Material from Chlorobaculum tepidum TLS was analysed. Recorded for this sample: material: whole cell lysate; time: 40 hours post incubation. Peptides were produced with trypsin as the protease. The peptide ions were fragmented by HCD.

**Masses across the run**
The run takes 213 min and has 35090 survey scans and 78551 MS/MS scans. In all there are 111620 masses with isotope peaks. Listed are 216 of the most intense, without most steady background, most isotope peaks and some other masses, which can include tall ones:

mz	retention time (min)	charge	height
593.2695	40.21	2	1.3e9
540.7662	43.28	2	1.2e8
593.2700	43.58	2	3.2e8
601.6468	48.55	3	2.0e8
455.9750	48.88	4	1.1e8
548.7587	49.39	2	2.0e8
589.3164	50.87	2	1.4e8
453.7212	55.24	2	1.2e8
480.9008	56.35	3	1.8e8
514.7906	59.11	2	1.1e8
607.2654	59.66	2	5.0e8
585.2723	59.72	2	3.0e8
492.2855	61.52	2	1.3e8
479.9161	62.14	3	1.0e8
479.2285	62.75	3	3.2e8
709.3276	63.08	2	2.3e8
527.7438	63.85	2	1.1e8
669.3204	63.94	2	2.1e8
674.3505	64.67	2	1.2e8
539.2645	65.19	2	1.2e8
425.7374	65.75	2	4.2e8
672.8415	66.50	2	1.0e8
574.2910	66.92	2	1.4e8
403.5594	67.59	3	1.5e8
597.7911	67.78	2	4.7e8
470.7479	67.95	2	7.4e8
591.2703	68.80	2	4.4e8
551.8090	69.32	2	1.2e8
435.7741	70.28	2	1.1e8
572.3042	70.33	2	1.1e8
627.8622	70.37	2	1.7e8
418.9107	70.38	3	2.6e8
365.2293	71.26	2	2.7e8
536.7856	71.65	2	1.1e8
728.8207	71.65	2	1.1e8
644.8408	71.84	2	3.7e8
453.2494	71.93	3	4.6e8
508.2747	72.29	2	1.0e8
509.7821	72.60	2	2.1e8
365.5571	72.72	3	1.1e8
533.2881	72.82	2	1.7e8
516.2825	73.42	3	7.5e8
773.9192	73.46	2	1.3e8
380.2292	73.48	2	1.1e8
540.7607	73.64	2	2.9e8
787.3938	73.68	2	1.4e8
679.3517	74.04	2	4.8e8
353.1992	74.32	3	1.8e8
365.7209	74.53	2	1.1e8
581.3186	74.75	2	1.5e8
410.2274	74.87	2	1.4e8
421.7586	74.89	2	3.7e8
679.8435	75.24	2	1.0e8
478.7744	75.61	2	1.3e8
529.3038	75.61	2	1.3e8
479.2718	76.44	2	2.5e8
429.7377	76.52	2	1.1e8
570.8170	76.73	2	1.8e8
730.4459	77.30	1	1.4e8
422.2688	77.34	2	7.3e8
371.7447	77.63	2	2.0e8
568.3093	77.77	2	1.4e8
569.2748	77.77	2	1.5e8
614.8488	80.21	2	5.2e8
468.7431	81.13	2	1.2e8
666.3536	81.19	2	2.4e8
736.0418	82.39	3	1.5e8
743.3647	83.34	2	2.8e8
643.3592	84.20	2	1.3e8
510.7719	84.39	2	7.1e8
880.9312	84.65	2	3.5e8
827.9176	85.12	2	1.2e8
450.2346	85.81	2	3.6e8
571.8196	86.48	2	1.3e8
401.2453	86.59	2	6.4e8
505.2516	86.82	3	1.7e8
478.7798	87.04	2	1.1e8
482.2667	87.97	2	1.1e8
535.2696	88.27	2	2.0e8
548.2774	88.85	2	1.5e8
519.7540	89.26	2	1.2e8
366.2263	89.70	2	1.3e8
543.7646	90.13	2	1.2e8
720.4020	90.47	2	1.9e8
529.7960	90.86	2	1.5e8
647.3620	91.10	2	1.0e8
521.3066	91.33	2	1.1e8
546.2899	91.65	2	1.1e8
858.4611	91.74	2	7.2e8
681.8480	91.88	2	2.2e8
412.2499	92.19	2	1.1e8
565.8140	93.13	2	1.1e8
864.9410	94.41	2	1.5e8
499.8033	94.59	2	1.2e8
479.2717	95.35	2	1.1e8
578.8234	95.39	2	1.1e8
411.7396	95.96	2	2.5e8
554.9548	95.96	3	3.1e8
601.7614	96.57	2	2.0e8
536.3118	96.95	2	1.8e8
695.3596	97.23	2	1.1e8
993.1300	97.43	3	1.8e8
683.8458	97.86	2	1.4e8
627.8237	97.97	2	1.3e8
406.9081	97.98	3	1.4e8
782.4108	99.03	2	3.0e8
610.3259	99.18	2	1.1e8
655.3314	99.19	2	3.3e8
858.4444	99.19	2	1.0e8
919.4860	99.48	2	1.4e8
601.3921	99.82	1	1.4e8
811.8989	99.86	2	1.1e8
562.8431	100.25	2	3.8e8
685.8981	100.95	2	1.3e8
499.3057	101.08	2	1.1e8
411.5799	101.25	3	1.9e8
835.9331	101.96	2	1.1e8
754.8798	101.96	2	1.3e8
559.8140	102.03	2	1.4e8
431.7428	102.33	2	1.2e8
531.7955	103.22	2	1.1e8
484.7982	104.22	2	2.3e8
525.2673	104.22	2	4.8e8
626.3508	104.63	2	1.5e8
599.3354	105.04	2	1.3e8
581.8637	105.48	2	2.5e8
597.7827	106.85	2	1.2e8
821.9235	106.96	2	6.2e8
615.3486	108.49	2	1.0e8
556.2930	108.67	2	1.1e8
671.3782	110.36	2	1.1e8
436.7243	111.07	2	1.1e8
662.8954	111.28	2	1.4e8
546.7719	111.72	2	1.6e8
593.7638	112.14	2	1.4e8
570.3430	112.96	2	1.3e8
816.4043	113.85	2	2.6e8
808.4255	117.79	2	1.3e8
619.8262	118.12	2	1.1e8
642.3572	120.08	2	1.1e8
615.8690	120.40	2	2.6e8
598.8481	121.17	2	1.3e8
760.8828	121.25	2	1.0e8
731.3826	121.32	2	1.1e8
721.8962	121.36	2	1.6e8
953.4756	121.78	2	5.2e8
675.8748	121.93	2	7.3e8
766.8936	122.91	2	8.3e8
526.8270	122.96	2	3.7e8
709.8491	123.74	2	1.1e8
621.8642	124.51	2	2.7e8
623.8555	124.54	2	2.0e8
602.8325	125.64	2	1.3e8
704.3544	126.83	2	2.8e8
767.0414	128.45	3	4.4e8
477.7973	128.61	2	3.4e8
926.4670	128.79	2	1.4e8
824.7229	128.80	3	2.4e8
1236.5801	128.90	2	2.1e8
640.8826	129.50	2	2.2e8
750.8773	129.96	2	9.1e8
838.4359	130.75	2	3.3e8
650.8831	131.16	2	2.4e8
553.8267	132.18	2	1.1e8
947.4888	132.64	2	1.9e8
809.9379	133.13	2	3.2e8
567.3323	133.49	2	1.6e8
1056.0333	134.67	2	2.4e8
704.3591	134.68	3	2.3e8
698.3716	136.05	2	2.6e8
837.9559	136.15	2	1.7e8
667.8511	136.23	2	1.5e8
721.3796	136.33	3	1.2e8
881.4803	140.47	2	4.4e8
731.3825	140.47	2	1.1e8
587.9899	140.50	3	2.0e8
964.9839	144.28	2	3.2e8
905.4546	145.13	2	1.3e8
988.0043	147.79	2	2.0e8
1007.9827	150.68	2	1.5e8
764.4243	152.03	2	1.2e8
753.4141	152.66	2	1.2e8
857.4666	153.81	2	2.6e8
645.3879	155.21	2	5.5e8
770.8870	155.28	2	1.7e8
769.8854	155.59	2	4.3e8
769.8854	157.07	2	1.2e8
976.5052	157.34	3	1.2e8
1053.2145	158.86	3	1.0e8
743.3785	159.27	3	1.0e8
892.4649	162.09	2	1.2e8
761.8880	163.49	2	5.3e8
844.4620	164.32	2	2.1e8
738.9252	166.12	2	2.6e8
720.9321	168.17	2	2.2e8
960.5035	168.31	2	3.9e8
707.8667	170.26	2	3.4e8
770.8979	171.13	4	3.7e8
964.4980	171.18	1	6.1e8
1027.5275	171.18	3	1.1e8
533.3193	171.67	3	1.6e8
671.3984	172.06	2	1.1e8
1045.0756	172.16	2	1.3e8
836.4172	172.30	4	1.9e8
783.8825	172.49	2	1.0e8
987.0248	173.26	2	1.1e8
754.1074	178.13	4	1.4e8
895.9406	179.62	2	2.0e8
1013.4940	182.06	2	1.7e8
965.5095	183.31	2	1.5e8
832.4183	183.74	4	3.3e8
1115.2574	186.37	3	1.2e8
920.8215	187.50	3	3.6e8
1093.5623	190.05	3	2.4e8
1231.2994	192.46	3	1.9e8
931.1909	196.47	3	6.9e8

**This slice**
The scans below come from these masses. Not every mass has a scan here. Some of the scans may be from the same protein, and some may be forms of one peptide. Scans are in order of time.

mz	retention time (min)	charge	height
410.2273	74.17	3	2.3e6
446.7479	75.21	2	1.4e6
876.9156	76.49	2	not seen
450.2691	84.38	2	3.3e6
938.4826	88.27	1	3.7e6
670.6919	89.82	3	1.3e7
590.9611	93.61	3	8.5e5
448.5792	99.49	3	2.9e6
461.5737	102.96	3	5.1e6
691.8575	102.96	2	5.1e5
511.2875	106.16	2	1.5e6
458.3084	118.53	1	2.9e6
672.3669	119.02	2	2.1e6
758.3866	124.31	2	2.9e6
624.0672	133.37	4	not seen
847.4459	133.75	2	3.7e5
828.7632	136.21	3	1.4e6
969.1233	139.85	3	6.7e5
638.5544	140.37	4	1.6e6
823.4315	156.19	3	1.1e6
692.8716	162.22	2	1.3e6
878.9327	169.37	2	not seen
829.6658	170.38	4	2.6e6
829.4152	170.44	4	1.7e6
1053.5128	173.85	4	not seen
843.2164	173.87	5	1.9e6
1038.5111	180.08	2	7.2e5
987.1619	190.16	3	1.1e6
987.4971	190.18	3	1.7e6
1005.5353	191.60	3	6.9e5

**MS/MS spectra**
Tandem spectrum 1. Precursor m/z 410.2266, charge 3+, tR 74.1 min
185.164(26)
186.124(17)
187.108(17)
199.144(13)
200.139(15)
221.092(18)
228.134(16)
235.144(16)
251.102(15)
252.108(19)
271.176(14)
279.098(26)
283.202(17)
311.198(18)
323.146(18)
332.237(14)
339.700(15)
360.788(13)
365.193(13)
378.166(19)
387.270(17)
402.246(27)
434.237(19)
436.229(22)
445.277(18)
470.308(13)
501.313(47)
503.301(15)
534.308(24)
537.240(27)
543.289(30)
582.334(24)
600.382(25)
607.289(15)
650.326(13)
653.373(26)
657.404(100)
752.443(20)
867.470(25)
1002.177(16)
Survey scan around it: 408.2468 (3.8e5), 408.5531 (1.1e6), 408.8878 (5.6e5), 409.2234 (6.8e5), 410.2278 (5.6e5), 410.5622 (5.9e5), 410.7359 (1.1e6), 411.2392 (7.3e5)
Matches:
1. VVYDVAHNIAK	99%
Labelled peaks:
b(2): 199.144
y(2)-H2O: 200.139
y(8)^2: 434.237
y(4): 445.277
y(5): 582.334
y(6): 653.373
y(7): 752.443
y(8): 867.470
Likely co-fragmented peptide: YGVVNIR (2+), giving b(2) 221.092, y(3) 402.246, y(4) 501.313, y(5) 600.382, y(6) 657.404

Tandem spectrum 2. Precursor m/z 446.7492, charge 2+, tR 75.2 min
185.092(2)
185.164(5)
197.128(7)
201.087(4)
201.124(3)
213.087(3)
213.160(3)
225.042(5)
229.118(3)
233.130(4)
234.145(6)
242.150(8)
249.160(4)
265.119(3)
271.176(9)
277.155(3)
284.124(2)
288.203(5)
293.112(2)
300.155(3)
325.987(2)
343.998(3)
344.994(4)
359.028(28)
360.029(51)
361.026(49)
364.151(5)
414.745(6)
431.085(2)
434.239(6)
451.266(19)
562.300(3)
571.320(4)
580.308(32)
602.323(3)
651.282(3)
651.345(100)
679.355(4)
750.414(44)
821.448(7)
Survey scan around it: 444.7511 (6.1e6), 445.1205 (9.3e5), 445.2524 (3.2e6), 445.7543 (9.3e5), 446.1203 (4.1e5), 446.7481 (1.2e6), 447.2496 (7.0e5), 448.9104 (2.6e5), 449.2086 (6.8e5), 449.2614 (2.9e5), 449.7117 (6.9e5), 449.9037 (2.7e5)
Matches:
1. AAVAEYLR	99%
Labelled peaks:
internal AE: 201.087
b(3): 242.150
internal YL-CO: 249.160
internal EY-CO: 265.119
y(2)-NH3: 271.176
internal YL: 277.155
y(2): 288.203
internal EY: 293.112
internal VAE: 300.155
internal AEY: 364.151
y(3)-NH3: 434.239
y(3): 451.266
y(4)-H2O: 562.300
y(4): 580.308
y(5): 651.345
y(6): 750.414
y(7): 821.448

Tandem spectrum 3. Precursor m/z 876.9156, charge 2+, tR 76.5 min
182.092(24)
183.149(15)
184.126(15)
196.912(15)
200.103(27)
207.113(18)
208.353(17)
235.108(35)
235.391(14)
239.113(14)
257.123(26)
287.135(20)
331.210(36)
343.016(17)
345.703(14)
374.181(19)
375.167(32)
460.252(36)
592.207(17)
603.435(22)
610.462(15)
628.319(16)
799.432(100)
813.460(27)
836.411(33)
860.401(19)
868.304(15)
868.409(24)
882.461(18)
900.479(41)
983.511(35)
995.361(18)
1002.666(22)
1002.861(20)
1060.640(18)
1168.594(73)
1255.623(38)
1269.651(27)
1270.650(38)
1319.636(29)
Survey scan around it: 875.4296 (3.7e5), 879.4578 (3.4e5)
Matches:
1. QAGYTGQM[+15.9949]TPLEEGVR	90%
Labelled peaks:
b(2)-H2O: 182.092
b(2): 200.103
b(3)-H2O: 239.113
b(3): 257.123
internal TGQ: 287.135
y(3): 331.210
y(4): 460.252
y(7): 799.432
parent-NH3^2: 868.409
y(8)-H2O: 882.461
y(8): 900.479
y(9)-CH4SO: 983.511
y(11)-CH4SO: 1168.594
y(12)-CH4SO: 1269.651
y(12)-CH4SO+i: 1270.650

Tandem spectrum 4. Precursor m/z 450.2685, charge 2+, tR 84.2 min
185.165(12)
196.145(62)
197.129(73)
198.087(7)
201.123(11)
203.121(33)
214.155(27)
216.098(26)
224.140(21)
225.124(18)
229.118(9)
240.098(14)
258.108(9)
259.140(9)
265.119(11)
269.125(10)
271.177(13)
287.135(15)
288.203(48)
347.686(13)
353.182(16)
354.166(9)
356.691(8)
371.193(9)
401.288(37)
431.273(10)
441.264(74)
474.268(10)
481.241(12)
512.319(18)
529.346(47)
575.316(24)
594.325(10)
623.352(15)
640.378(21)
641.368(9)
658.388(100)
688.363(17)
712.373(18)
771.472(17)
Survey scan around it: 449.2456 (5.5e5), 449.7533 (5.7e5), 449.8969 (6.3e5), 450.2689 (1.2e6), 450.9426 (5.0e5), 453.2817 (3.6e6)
Matches:
1. QLEQILR	99%
Labelled peaks:
a(2): 214.155
b(2)-H2O: 224.140
b(2)-NH3: 225.124
internal EQ-H2O: 240.098
internal EQ: 258.108
y(2)-NH3: 271.177
y(2): 288.203
b(3)-H2O: 353.182
b(3)-NH3: 354.166
b(3): 371.193
y(3): 401.288
parent-H2O^2: 441.264
b(4)-H2O: 481.241
y(4)-NH3: 512.319
y(4): 529.346
b(5)-H2O: 594.325
y(5)-H2O: 640.378
y(5)-NH3: 641.368
y(5): 658.388
y(6): 771.472

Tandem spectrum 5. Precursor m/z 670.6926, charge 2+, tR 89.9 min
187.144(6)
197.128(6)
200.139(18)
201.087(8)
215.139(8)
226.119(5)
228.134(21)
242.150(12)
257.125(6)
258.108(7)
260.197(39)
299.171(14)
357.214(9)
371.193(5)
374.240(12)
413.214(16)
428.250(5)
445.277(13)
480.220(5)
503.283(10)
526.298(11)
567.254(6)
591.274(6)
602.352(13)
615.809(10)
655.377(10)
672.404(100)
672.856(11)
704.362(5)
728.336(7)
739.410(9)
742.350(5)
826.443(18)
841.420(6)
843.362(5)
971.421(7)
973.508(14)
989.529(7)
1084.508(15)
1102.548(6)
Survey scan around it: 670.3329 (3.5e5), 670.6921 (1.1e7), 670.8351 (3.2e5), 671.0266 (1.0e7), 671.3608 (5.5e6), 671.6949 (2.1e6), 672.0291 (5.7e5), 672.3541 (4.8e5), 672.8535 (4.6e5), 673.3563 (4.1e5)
Matches: unknown

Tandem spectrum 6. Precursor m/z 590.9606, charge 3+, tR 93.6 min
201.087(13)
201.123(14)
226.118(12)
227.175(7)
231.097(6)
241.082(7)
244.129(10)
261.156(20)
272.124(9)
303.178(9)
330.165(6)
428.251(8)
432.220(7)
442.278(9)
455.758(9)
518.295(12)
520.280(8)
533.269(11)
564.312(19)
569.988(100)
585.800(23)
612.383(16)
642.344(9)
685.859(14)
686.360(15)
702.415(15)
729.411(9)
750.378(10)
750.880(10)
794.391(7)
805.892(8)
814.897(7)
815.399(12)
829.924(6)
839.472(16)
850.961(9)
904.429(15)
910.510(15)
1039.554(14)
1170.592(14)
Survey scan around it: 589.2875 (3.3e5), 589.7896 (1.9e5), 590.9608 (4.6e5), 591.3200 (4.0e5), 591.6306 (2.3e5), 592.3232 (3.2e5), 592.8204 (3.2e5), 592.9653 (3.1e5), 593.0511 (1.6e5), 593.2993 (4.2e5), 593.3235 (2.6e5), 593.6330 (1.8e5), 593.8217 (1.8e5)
Matches:
1. AAEESLMEAHALTGVNK	99%
Labelled peaks:
a(3): 244.129
y(2): 261.156
b(3): 272.124
internal ESL: 330.165
y(9)^2: 455.758
y(5): 518.295
y(10)^2: 520.280
y(11)^2: 585.800
y(12)^2: 642.344
y(13)^2: 685.859
y(13)^2+i: 686.360
y(7): 702.415
y(14)^2: 750.378
y(14)^2+i: 750.880
y(15)-H2O^2: 805.892
y(15)^2: 814.897
y(15)^2+i: 815.399
y(8): 839.472
y(9): 910.510
y(10): 1039.554
y(11): 1170.592

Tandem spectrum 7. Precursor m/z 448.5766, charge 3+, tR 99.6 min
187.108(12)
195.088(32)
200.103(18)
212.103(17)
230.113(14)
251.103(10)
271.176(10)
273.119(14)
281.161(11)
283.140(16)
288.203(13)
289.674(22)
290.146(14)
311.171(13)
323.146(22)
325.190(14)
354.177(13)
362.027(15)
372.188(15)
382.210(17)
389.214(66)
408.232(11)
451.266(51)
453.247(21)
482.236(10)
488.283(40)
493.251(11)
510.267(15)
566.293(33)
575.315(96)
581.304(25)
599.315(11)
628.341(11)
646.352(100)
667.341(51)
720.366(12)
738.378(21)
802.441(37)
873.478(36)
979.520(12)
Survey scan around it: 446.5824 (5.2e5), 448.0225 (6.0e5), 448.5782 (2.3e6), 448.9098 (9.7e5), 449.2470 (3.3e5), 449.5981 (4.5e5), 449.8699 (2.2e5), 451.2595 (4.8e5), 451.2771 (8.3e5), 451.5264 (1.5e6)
Matches:
1. GLGHQIATDYIR	90%
Labelled peaks:
y(2)-NH3: 271.176
y(2): 288.203
internal GHQ: 323.146
y(3): 451.266
b(5): 493.251
y(4): 566.293
y(5): 667.341
y(6)-H2O: 720.366
y(6): 738.378
y(8): 979.520
Likely co-fragmented peptide: AAGATVAGVASVVDR (3+), giving b(3) 200.103, y(2) 290.146, b(5) 372.188, y(3) 389.214, y(4) 488.283, y(5) 575.315, b(8) 599.315, y(6) 646.352, y(8) 802.441, y(9) 873.478

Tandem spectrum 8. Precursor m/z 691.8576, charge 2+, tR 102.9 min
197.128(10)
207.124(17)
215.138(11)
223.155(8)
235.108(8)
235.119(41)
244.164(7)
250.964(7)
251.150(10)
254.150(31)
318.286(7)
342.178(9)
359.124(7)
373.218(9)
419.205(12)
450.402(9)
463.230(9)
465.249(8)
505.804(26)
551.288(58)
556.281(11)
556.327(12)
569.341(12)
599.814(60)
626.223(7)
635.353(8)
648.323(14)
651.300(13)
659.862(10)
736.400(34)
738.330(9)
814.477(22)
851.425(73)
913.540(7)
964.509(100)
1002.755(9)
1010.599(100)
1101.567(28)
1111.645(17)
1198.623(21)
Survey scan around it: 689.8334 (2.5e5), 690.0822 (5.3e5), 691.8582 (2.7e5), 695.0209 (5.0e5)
Matches:
1. PSPHLDTLAFER	99%
Labelled peaks:
internal TL-H2O: 197.128
internal PH-CO: 207.124
internal TL: 215.138
internal HL-CO: 223.155
internal PH: 235.119
internal HL: 251.150
a(3): 254.150
b(4): 419.205
internal PHLD: 463.230
y(9)^2: 551.288
y(10)^2: 599.814
y(5): 635.353
y(6): 736.400
y(7): 851.425
y(8): 964.509
y(9): 1101.567
y(10): 1198.623

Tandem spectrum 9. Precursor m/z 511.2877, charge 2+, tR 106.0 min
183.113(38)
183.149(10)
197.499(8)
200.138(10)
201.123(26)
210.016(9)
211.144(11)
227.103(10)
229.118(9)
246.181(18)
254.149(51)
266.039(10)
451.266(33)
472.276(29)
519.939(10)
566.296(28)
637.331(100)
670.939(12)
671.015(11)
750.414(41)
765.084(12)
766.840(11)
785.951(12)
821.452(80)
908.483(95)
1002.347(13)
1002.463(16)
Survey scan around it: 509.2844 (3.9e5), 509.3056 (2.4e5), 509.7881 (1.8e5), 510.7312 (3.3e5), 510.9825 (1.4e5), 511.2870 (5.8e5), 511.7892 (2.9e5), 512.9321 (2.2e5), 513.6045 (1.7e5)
Matches:
1. LSAIADLYR	99%
Labelled peaks:
b(2)-H2O: 183.113
b(2): 201.123
internal DL: 229.118
b(3)-H2O: 254.149
y(3): 451.266
y(4): 566.296
y(5): 637.331
y(6): 750.414
y(7): 821.452
y(8): 908.483

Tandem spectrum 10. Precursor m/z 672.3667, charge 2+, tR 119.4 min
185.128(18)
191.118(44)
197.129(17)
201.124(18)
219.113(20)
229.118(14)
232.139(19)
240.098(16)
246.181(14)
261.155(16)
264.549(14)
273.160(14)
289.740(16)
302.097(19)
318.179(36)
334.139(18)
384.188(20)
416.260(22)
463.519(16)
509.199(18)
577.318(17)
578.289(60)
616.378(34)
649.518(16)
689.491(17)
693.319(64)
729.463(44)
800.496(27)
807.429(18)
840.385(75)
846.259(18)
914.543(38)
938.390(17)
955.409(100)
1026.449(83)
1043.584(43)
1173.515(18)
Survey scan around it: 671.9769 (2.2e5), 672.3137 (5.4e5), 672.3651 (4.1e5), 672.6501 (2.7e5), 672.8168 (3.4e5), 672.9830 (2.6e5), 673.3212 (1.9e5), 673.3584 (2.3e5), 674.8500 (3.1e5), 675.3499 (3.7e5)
Matches:
1. TAQENALSILAGR	99%
Labelled peaks:
y(2): 232.139
y(4): 416.260
y(11)-H2O^2: 577.318
y(6): 616.378
y(7): 729.463
y(8): 800.496
y(9): 914.543
y(10): 1043.584
Likely co-fragmented peptide: GLFADFDTTSNR (2+), giving b(3) 318.179, y(5) 578.289, y(6) 693.319, y(7) 840.385, y(8) 955.409, y(9) 1026.449, y(10) 1173.515

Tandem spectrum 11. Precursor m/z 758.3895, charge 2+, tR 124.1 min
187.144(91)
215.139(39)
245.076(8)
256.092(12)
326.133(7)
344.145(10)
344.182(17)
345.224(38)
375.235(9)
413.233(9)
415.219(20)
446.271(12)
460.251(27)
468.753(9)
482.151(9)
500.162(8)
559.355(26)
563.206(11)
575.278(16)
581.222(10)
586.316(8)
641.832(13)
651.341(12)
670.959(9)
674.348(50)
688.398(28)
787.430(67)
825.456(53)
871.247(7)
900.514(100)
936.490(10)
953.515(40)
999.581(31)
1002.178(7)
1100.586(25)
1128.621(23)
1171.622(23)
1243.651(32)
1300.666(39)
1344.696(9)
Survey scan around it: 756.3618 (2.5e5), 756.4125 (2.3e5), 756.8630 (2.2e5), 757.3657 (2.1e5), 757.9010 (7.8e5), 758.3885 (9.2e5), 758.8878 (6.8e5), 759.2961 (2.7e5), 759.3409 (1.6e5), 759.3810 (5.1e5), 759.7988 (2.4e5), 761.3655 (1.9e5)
Matches:
1. NGTDEVLIVDDLGR	99%
Labelled peaks:
internal DE: 245.076
b(3)-NH3: 256.092
internal DEV-H2O: 326.133
internal DEV: 344.145
y(3): 345.224
y(4): 460.251
b(5)-NH3: 500.162
y(5): 575.278
y(6): 674.348
y(7): 787.430
y(8): 900.514
y(9): 999.581
y(10): 1128.621
y(11): 1243.651
y(12): 1344.696

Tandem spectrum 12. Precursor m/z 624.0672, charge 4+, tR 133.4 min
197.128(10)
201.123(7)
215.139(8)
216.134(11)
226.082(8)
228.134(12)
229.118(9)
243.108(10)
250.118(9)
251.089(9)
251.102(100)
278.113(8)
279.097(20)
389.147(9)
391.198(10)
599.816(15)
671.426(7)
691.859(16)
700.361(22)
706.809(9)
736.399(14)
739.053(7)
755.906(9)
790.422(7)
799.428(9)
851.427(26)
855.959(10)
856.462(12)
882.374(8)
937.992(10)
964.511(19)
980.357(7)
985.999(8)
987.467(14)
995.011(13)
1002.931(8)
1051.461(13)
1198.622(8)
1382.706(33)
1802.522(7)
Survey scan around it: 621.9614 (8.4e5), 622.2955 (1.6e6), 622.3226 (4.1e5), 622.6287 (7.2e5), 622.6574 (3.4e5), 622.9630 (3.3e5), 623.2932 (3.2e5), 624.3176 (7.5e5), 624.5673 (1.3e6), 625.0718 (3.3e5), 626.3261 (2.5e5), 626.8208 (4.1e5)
Compared with scan 8, this peptide measures about 1110.54 Da heavier. Recurring here: scan 8's y(6), y(7), y(8), y(10) and y(10)^2.
Matches:
1. DYVQNYLSKPSPHLDTLAFER	90%
Labelled peaks:
internal TL-H2O: 197.128
internal LS: 201.123
internal TL: 215.139
internal SK: 216.134
internal VQ: 228.134
internal LD: 229.118
internal QN: 243.108
internal NY-CO: 250.118
a(2): 251.102
internal NY: 278.113
b(2): 279.097
internal YVQ: 391.198
y(10)^2: 599.816
y(12)^2: 691.859
y(6): 736.399
y(19)^3: 739.053
y(13)^2: 755.906
y(14)-H2O^2: 790.422
y(14)^2: 799.428
y(7): 851.427
y(15)^2: 855.959
y(15)^2+i: 856.462
y(8): 964.511
y(17)-NH3^2: 985.999
y(10): 1198.622
y(12): 1382.706

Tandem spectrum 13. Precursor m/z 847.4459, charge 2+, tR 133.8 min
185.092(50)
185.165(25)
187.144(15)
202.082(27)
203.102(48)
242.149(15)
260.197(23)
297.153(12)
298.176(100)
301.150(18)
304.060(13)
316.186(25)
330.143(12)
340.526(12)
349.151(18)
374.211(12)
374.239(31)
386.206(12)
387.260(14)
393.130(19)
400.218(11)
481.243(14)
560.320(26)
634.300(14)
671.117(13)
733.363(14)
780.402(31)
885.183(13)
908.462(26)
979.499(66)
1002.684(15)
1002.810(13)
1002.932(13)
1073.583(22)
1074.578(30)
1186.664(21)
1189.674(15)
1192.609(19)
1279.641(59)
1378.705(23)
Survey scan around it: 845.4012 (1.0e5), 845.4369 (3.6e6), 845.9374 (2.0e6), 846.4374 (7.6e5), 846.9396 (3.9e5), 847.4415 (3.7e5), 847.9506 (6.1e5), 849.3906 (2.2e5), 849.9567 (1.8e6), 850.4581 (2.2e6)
Matches:
1. TTLVSNVAQGYWNLK	99%
Labelled peaks:
b(2)-H2O: 185.092
internal SN: 202.082
b(2): 203.102
y(2): 260.197
b(3)-H2O: 298.176
internal VSN: 301.150
b(3): 316.186
internal QGY: 349.151
y(3): 374.239
internal VSNV: 400.218
y(4): 560.320
y(6): 780.402
y(7): 908.462
y(8): 979.499
y(10): 1192.609
y(11): 1279.641
y(12): 1378.705

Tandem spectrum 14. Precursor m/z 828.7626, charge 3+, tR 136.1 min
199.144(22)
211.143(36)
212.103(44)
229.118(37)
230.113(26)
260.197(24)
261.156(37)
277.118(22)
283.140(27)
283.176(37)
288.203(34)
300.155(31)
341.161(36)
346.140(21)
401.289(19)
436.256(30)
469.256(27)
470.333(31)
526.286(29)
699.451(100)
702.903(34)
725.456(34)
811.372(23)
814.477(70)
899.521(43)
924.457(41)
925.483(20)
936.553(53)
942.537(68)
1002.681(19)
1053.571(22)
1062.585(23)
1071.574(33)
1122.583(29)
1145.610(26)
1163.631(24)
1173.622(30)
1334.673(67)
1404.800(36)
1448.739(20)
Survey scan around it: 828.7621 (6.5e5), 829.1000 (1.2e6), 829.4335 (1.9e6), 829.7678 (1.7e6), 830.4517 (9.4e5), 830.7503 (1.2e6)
Matches:
1. IDAVIHM[+15.9949]GAISSTTEQDANLLLR	90%
Labelled peaks:
b(2): 229.118
y(2): 288.203
b(3): 300.155
y(3): 401.289
y(6): 699.451
y(7): 814.477
b(9): 924.457
y(8): 942.537
y(9)-H2O: 1053.571
y(9): 1071.574
Likely co-fragmented peptide: AGTVAAFENGYPGWKPNPASPILK (3+), giving b(3) 230.113, y(2) 260.197, y(4) 470.333, y(7) 725.456, y(9) 936.553, y(13) 1404.800

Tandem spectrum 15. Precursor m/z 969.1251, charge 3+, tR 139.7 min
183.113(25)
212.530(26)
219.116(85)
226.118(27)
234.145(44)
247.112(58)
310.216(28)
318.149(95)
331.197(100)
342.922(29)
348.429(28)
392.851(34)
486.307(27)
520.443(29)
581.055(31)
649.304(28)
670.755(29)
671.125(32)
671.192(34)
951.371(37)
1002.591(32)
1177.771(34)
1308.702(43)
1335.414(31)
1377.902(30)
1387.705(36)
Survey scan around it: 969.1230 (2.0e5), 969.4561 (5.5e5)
Matches:
1. M[+15.9949]VAFGYGEPEDLGHIESGGVIDVADPSK	60%
2. something else	40%
Labelled peaks:
b(2)-CH4SO: 183.113
a(2): 219.116
y(2): 234.145
b(2): 247.112
b(3): 318.149
y(3): 331.197

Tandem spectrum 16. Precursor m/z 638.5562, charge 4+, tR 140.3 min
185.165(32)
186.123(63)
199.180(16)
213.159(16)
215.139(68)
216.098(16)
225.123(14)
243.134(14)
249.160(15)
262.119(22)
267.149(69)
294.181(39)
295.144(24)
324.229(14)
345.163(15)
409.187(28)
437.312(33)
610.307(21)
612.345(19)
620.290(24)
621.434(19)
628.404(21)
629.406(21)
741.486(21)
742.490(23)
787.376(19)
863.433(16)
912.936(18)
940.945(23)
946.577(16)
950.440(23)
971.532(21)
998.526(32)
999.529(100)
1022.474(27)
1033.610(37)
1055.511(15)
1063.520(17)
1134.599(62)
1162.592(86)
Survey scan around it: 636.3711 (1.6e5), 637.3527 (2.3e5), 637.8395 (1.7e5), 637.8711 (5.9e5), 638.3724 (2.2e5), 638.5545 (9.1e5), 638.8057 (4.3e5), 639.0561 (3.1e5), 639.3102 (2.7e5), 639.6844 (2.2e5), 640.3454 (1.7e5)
Matches:
1. FFNVYGPNEYHKEDMTSVVFK	90%
Labelled peaks:
a(2): 267.149
y(2): 294.181
b(2): 295.144
b(3): 409.187
y(16)^2: 940.945
y(17)^2: 1022.474
y(9): 1055.511

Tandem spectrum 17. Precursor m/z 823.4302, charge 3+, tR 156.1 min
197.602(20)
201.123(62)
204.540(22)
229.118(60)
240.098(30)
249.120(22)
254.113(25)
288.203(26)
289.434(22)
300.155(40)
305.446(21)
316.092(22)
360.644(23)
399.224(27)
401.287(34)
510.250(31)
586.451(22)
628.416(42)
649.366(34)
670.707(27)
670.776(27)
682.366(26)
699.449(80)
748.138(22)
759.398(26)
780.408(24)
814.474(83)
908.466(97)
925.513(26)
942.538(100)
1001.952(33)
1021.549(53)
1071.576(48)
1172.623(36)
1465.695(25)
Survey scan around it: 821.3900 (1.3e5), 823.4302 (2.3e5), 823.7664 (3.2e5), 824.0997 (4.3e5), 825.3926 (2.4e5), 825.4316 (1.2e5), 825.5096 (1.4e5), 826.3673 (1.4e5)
Compared with scan 14, the neutral mass is about 16.00 Da lighter. Recurring here: that scan's b(2), b(3), y(2), y(3), y(6), y(7), y(8) and y(9). Shifted by that mass: scan 14's b(9) to 908.466.
Matches:
1. IDAVIHMGAISSTTEQDANLLLR	99%
Labelled peaks:
a(2): 201.123
b(2): 229.118
y(2): 288.203
b(3): 300.155
b(4): 399.224
y(3): 401.287
y(5): 628.416
b(6): 649.366
y(6): 699.449
b(7): 780.408
y(7): 814.474
b(9): 908.466
y(8)-NH3: 925.513
y(8): 942.538
b(10): 1021.549
y(9): 1071.576
y(10): 1172.623

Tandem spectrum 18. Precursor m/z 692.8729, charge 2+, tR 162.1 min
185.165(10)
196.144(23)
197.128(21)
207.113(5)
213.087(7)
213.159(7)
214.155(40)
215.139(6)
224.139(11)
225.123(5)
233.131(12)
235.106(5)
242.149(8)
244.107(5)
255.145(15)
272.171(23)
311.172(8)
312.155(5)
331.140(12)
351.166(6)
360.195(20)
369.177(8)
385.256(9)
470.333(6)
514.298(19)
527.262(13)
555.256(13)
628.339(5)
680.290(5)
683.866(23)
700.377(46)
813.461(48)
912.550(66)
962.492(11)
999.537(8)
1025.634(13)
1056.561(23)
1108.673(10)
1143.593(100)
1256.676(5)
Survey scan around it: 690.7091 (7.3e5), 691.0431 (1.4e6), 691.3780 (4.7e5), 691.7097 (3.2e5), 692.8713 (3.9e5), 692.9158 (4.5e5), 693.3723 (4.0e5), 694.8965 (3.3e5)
Matches:
1. QISGWLWEIPR	99%
Labelled peaks:
a(2): 214.155
b(2)-H2O: 224.139
b(2)-NH3: 225.123
b(2): 242.149
internal GW: 244.107
y(2)-NH3: 255.145
y(2): 272.171
b(3)-H2O: 311.172
b(3)-NH3: 312.155
internal SGW: 331.140
b(4)-NH3: 369.177
y(3): 385.256
y(4): 514.298
b(5)-NH3: 555.256
parent-H2O^2: 683.866
y(5): 700.377
y(6): 813.461
y(7): 999.537
y(8): 1056.561
y(9): 1143.593
y(10): 1256.676

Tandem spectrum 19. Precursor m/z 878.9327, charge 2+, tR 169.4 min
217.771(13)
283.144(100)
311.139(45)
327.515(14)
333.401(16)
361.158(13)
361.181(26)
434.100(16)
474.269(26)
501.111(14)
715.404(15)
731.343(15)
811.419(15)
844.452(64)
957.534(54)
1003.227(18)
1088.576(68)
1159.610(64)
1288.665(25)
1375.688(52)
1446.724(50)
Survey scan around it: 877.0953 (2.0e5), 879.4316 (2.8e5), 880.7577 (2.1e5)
Matches:
1. FYASEAMLEQILADR	99%
Labelled peaks:
a(2): 283.144
b(2): 311.139
y(3): 361.181
y(4): 474.269
y(6): 715.404
y(7): 844.452
y(8): 957.534
y(9): 1088.576
y(10): 1159.610
y(11): 1288.665
y(12): 1375.688
y(13): 1446.724

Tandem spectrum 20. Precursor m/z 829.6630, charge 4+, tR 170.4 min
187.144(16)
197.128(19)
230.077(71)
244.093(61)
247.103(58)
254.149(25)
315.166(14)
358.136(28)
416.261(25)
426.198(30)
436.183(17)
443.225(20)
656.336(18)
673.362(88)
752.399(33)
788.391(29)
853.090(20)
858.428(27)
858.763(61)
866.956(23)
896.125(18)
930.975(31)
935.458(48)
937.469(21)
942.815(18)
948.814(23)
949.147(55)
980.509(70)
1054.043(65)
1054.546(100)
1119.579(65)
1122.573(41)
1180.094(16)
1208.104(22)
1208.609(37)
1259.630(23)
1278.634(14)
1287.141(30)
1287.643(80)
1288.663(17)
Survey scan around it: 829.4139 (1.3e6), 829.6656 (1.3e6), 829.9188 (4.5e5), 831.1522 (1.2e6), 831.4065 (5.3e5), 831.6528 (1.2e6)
Matches:
1. GGDQLGTLGTGNHFVEIDRIDAIFDQEAAVR picked at isotope +1	50%
2. GGDQLGTLGTGN[+0.9840]HFVEIDRIDAIFDQEAAVR	30%
3. something else	20%
The extra dalton could be deamidation or an isotope peak.
Labelled peaks (first sequence):
b(3): 230.077
internal DQ: 244.093
b(4): 358.136
y(4): 416.261
y(6)-NH3: 656.336
y(6): 673.362
y(13)^2: 752.399
y(7): 788.391
y(23)^3: 858.428
y(23)^3+i: 858.763
y(24)^3: 896.125
y(16)^2: 930.975
y(8): 935.458
y(26)^3: 948.814
y(26)^3+i: 949.147
y(17)^2: 980.509
y(18)^2: 1054.043
y(18)^2+i: 1054.546
y(10): 1119.579
y(19)^2: 1122.573
y(21)^2: 1208.104
y(21)^2+i: 1208.609
y(23)-NH3^2: 1278.634
y(23)^2: 1287.141
y(23)^2+i: 1287.643

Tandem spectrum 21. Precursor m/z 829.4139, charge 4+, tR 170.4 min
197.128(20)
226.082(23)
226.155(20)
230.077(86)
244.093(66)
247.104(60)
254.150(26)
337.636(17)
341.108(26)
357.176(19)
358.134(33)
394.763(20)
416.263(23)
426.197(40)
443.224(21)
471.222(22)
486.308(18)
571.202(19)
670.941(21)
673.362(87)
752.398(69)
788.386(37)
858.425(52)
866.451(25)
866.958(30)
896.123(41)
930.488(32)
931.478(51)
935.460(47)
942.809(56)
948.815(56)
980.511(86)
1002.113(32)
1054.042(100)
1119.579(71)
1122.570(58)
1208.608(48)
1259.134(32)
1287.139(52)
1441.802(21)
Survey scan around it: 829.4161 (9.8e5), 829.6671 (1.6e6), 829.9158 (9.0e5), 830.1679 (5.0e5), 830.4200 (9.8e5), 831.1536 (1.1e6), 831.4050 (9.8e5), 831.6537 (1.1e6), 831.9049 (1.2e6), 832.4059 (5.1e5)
Matches:
1. GGDQLGTLGTGNHFVEIDRIDAIFDQEAAVR	99%
Labelled peaks:
b(3): 230.077
internal DQ: 244.093
b(4)-NH3: 341.108
internal DQL: 357.176
b(4): 358.134
y(4): 416.263
a(5): 443.224
b(5): 471.222
y(6): 673.362
y(13)^2: 752.398
y(7): 788.386
y(23)^3: 858.425
y(15)^2: 866.451
y(15)^2+i: 866.958
y(24)^3: 896.123
y(8): 935.460
y(26)^3: 948.815
y(17)^2: 980.511
y(18)^2: 1054.042
y(10): 1119.579
y(19)^2: 1122.570
y(23)^2: 1287.139

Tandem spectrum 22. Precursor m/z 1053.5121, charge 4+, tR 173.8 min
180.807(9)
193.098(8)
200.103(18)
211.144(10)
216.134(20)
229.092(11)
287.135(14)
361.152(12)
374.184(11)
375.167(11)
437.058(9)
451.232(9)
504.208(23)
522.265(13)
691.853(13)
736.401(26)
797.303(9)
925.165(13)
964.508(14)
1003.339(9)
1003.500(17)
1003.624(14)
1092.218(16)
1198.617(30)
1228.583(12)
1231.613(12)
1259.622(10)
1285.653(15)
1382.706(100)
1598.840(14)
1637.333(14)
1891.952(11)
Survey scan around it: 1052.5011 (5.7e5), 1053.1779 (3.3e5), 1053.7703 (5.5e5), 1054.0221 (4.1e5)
Relative to scan 12, the neutral mass is about 1717.78 Da heavier. The peaks in common include scan 12's y(6), y(8), y(10), y(12) and y(12)^2.
Matches:
1. QAGYTGQMTPLEEGVRDYVQNYLSKPSPHLDTLAFER	90%
Labelled peaks:
b(2): 200.103
internal PL: 211.144
internal SK: 216.134
y(2)-NH3: 287.135
internal QMT: 361.152
y(3): 451.232
b(5)-NH3: 504.208
y(4): 522.265
y(12)^2: 691.853
y(6): 736.401
y(8): 964.508
y(10): 1198.617
y(11): 1285.653
y(12): 1382.706
y(28)^2: 1637.333

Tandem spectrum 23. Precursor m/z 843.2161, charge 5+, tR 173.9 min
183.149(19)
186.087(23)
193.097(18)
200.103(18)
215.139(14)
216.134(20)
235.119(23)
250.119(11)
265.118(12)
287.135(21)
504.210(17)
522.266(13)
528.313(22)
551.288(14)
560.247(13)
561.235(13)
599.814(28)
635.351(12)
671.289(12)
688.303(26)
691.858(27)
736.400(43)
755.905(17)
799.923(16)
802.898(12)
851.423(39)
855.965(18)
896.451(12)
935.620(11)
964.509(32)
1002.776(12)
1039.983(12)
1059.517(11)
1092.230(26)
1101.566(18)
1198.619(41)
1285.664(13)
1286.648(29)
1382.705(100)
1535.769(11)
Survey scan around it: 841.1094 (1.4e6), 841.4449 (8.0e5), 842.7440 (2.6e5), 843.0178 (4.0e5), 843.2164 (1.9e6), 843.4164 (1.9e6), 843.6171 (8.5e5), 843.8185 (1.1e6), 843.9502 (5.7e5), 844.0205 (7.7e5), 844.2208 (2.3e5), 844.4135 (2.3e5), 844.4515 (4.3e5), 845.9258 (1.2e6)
Matches:
1. QAGYTGQMTPLEEGVRDYVQNYLSKPSPHLDTLAFER picked at isotope +1	85%
2. something else	15%
Labelled peaks:
internal GQ: 186.087
b(2): 200.103
internal TL: 215.139
internal SK: 216.134
internal PH: 235.119
internal YT: 265.118
y(2)-NH3: 287.135
b(5)-NH3: 504.210
y(4): 522.266
y(9)^2: 551.288
b(6)-H2O: 560.247
b(6)-NH3: 561.235
y(10)^2: 599.814
y(5): 635.351
b(7)-H2O: 688.303
y(12)^2: 691.858
y(6): 736.400
y(13)^2: 755.905
y(7): 851.423
y(15)^2: 855.965
y(8): 964.509
b(19)-NH3^2: 1039.983
y(9): 1101.566
y(10): 1198.619
y(11): 1285.664
y(12): 1382.705

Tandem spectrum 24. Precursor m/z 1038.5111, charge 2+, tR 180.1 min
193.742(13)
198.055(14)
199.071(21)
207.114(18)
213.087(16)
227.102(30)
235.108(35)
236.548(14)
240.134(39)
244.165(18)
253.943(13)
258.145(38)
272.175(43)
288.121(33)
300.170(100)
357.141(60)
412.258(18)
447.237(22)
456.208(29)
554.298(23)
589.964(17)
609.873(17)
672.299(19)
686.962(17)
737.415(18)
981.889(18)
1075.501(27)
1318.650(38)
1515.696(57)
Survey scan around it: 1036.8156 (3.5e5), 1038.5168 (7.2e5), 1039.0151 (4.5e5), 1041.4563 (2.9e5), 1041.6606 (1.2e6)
Matches:
1. LWFLPEVDLSATYDYSR picked at isotope +1	75%
2. something else	25%
Labelled peaks:
a(2): 272.175
b(2): 300.170
b(3): 447.237
y(9): 1075.501
y(13): 1515.696

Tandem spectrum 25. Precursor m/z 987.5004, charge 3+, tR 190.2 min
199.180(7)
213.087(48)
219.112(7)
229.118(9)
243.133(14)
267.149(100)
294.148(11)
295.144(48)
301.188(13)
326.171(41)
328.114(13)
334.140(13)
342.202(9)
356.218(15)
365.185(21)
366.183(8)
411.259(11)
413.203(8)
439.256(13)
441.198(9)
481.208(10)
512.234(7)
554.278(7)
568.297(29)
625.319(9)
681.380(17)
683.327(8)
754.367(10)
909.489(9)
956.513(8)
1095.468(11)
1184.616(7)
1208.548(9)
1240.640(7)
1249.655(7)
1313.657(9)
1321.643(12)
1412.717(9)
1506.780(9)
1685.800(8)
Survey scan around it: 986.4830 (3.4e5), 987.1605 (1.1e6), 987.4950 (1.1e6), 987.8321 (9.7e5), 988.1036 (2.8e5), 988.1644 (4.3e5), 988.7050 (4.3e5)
Matches:
1. FFADPDLLELIDSAVENNHDLLIAM[+15.9949]K picked at isotope +1	90%
Labelled peaks:
a(2): 267.149
y(2): 294.148
b(2): 295.144
y(3)-CH4SO: 301.188
internal PDL: 326.171
internal DPD: 328.114
internal FAD: 334.140
internal DLL: 342.202
internal LLE: 356.218
y(3): 365.185
b(3): 366.183
internal PDLL: 439.256
internal DPDL: 441.198
b(4): 481.208
internal PDLLE: 568.297
internal PDLLEL: 681.380
y(8): 956.513
y(10): 1184.616
y(11)-CH4SO: 1249.655
y(11): 1313.657
y(12): 1412.717
y(15): 1685.800

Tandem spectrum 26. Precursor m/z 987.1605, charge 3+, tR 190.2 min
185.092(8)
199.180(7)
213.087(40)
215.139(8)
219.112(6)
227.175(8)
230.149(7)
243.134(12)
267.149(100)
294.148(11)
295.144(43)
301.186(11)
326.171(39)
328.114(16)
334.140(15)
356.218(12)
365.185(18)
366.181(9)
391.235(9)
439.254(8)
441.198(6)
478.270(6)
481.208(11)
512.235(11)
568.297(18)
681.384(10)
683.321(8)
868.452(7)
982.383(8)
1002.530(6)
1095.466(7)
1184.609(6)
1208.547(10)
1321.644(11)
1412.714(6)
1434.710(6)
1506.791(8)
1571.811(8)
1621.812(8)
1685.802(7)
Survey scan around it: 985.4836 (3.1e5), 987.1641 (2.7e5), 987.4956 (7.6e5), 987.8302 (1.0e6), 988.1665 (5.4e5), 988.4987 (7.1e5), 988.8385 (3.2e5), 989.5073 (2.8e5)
Matches:
1. FFADPDLLELIDSAVENNHDLLIAM[+15.9949]K	90%
Labelled peaks:
y(2)-CH4SO: 230.149
a(2): 267.149
y(2): 294.148
b(2): 295.144
y(3)-CH4SO: 301.186
internal PDL: 326.171
internal DPD: 328.114
internal FAD: 334.140
internal LLE: 356.218
y(3): 365.185
b(3): 366.181
internal PDLL: 439.254
internal DPDL: 441.198
y(4): 478.270
b(4): 481.208
internal PDLLE: 568.297
internal PDLLEL: 681.384
y(10): 1184.609
y(12): 1412.714
y(14)-CH4SO: 1506.791
y(15)-CH4SO: 1621.812
y(15): 1685.802

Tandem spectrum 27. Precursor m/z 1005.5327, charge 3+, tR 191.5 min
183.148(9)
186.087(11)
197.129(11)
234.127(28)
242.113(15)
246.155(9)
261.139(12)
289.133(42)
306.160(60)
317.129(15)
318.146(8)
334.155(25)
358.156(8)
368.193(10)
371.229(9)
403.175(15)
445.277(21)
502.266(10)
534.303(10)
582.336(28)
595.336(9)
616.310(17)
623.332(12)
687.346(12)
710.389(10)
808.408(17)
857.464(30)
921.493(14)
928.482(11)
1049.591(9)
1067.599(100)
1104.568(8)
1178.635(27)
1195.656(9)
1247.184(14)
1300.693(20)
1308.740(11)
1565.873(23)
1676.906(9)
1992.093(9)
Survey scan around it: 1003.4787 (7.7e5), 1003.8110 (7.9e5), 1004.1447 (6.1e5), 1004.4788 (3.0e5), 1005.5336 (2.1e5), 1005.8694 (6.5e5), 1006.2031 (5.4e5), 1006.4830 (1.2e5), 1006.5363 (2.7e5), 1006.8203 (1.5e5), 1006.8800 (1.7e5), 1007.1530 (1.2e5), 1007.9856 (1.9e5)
Matches:
1. WFSTPGSLFNALQGSLLQPIFQHGQLK	90%
Labelled peaks:
internal NA: 186.087
internal PGS: 242.113
a(2): 306.160
b(2): 334.155
y(3)-NH3: 371.229
b(3)-H2O: 403.175
y(4): 445.277
internal PGSLF: 502.266
y(9)^2: 534.303
y(5): 582.336
internal PGSLFN: 616.310
internal PIFQH: 623.332
y(6): 710.389
y(7): 857.464
y(9): 1067.599
y(10)-NH3: 1178.635
y(10): 1195.656
y(23)^2: 1247.184
y(11): 1308.740
y(14): 1565.873
y(15)-NH3: 1676.906
y(18): 1992.093

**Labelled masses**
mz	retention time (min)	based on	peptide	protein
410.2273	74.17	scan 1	VVYDVAHNIAK	rtcB
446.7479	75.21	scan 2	AAVAEYLR	Multidrug resistance protein, FusA/NodT family (Q8KCX1)
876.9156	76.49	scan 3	QAGYTGQM[+15.9949]TPLEEGVR	rfaD
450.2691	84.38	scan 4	QLEQILR	rtcB
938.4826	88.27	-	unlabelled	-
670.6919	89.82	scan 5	unlabelled	-
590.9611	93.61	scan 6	AAEESLMEAHALTGVNK	Multidrug resistance protein, FusA/NodT family (Q8KCX1)
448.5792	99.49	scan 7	GLGHQIATDYIR	rtcB
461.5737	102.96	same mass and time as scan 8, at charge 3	PSPHLDTLAFER	rfaD
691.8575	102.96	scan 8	PSPHLDTLAFER	rfaD
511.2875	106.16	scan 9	LSAIADLYR	Multidrug resistance protein, FusA/NodT family (Q8KCX1)
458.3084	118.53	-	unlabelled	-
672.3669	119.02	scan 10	TAQENALSILAGR	Multidrug resistance protein, FusA/NodT family (Q8KCX1)
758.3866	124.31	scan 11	NGTDEVLIVDDLGR	rfaD
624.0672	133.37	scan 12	DYVQNYLSKPSPHLDTLAFER	rfaD
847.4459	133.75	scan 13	TTLVSNVAQGYWNLK	Multidrug resistance protein, FusA/NodT family (Q8KCX1)
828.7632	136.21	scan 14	IDAVIHM[+15.9949]GAISSTTEQDANLLLR	rfaD
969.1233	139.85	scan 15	M[+15.9949]VAFGYGEPEDLGHIESGGVIDVADPSK (uncertain)	rtcB, if the peptide is right
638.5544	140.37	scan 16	FFNVYGPNEYHKEDMTSVVFK	rfaD
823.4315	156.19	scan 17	IDAVIHMGAISSTTEQDANLLLR	rfaD
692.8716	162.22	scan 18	QISGWLWEIPR	rtcB
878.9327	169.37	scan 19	FYASEAMLEQILADR	rtcB
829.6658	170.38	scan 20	GGDQLGTLGTGNHFVEIDRIDAIFDQEAAVR picked at isotope +1 (uncertain)	rtcB, if the peptide is right
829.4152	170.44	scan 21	GGDQLGTLGTGNHFVEIDRIDAIFDQEAAVR	rtcB
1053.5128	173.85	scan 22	QAGYTGQMTPLEEGVRDYVQNYLSKPSPHLDTLAFER	rfaD
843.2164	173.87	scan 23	QAGYTGQMTPLEEGVRDYVQNYLSKPSPHLDTLAFER picked at isotope +1	rfaD
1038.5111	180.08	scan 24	LWFLPEVDLSATYDYSR picked at isotope +1 (uncertain)	Multidrug resistance protein, FusA/NodT family (Q8KCX1), if the peptide is right
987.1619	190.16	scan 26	FFADPDLLELIDSAVENNHDLLIAM[+15.9949]K	Multidrug resistance protein, FusA/NodT family (Q8KCX1)
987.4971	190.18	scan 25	FFADPDLLELIDSAVENNHDLLIAM[+15.9949]K picked at isotope +1	Multidrug resistance protein, FusA/NodT family (Q8KCX1)
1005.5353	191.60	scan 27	WFSTPGSLFNALQGSLLQPIFQHGQLK	Multidrug resistance protein, FusA/NodT family (Q8KCX1)

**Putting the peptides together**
- Scans 1, 4, 7, 18, 19 and 21: 6 peptides of tRNA-splicing ligase RtcB (rtcB, Q8KET1). These scans cover residues 8-18, 30-44, 145-151, 193-223, 241-252 and 320-330 of its 465 residues. Scans 15 and 20 may belong here too.
- Scans 2, 6, 9, 10, 13, 25, 26 and 27: 7 peptides of Multidrug resistance protein, FusA/NodT family (CT1286, Q8KCX1). These scans cover residues 63-88, 159-166, 176-190, 249-261, 299-315, 338-364 and 459-467 of its 475 residues. Scan 24 may belong here too.
- Scans 3, 8, 11, 12, 14, 16, 17, 22 and 23: 7 peptides of ADP-L-glycero-D-manno-heptose-6-epimerase (rfaD, Q8KCZ9). These scans cover residues 22-35, 70-92, 169-189 and 295-331 of its 332 residues.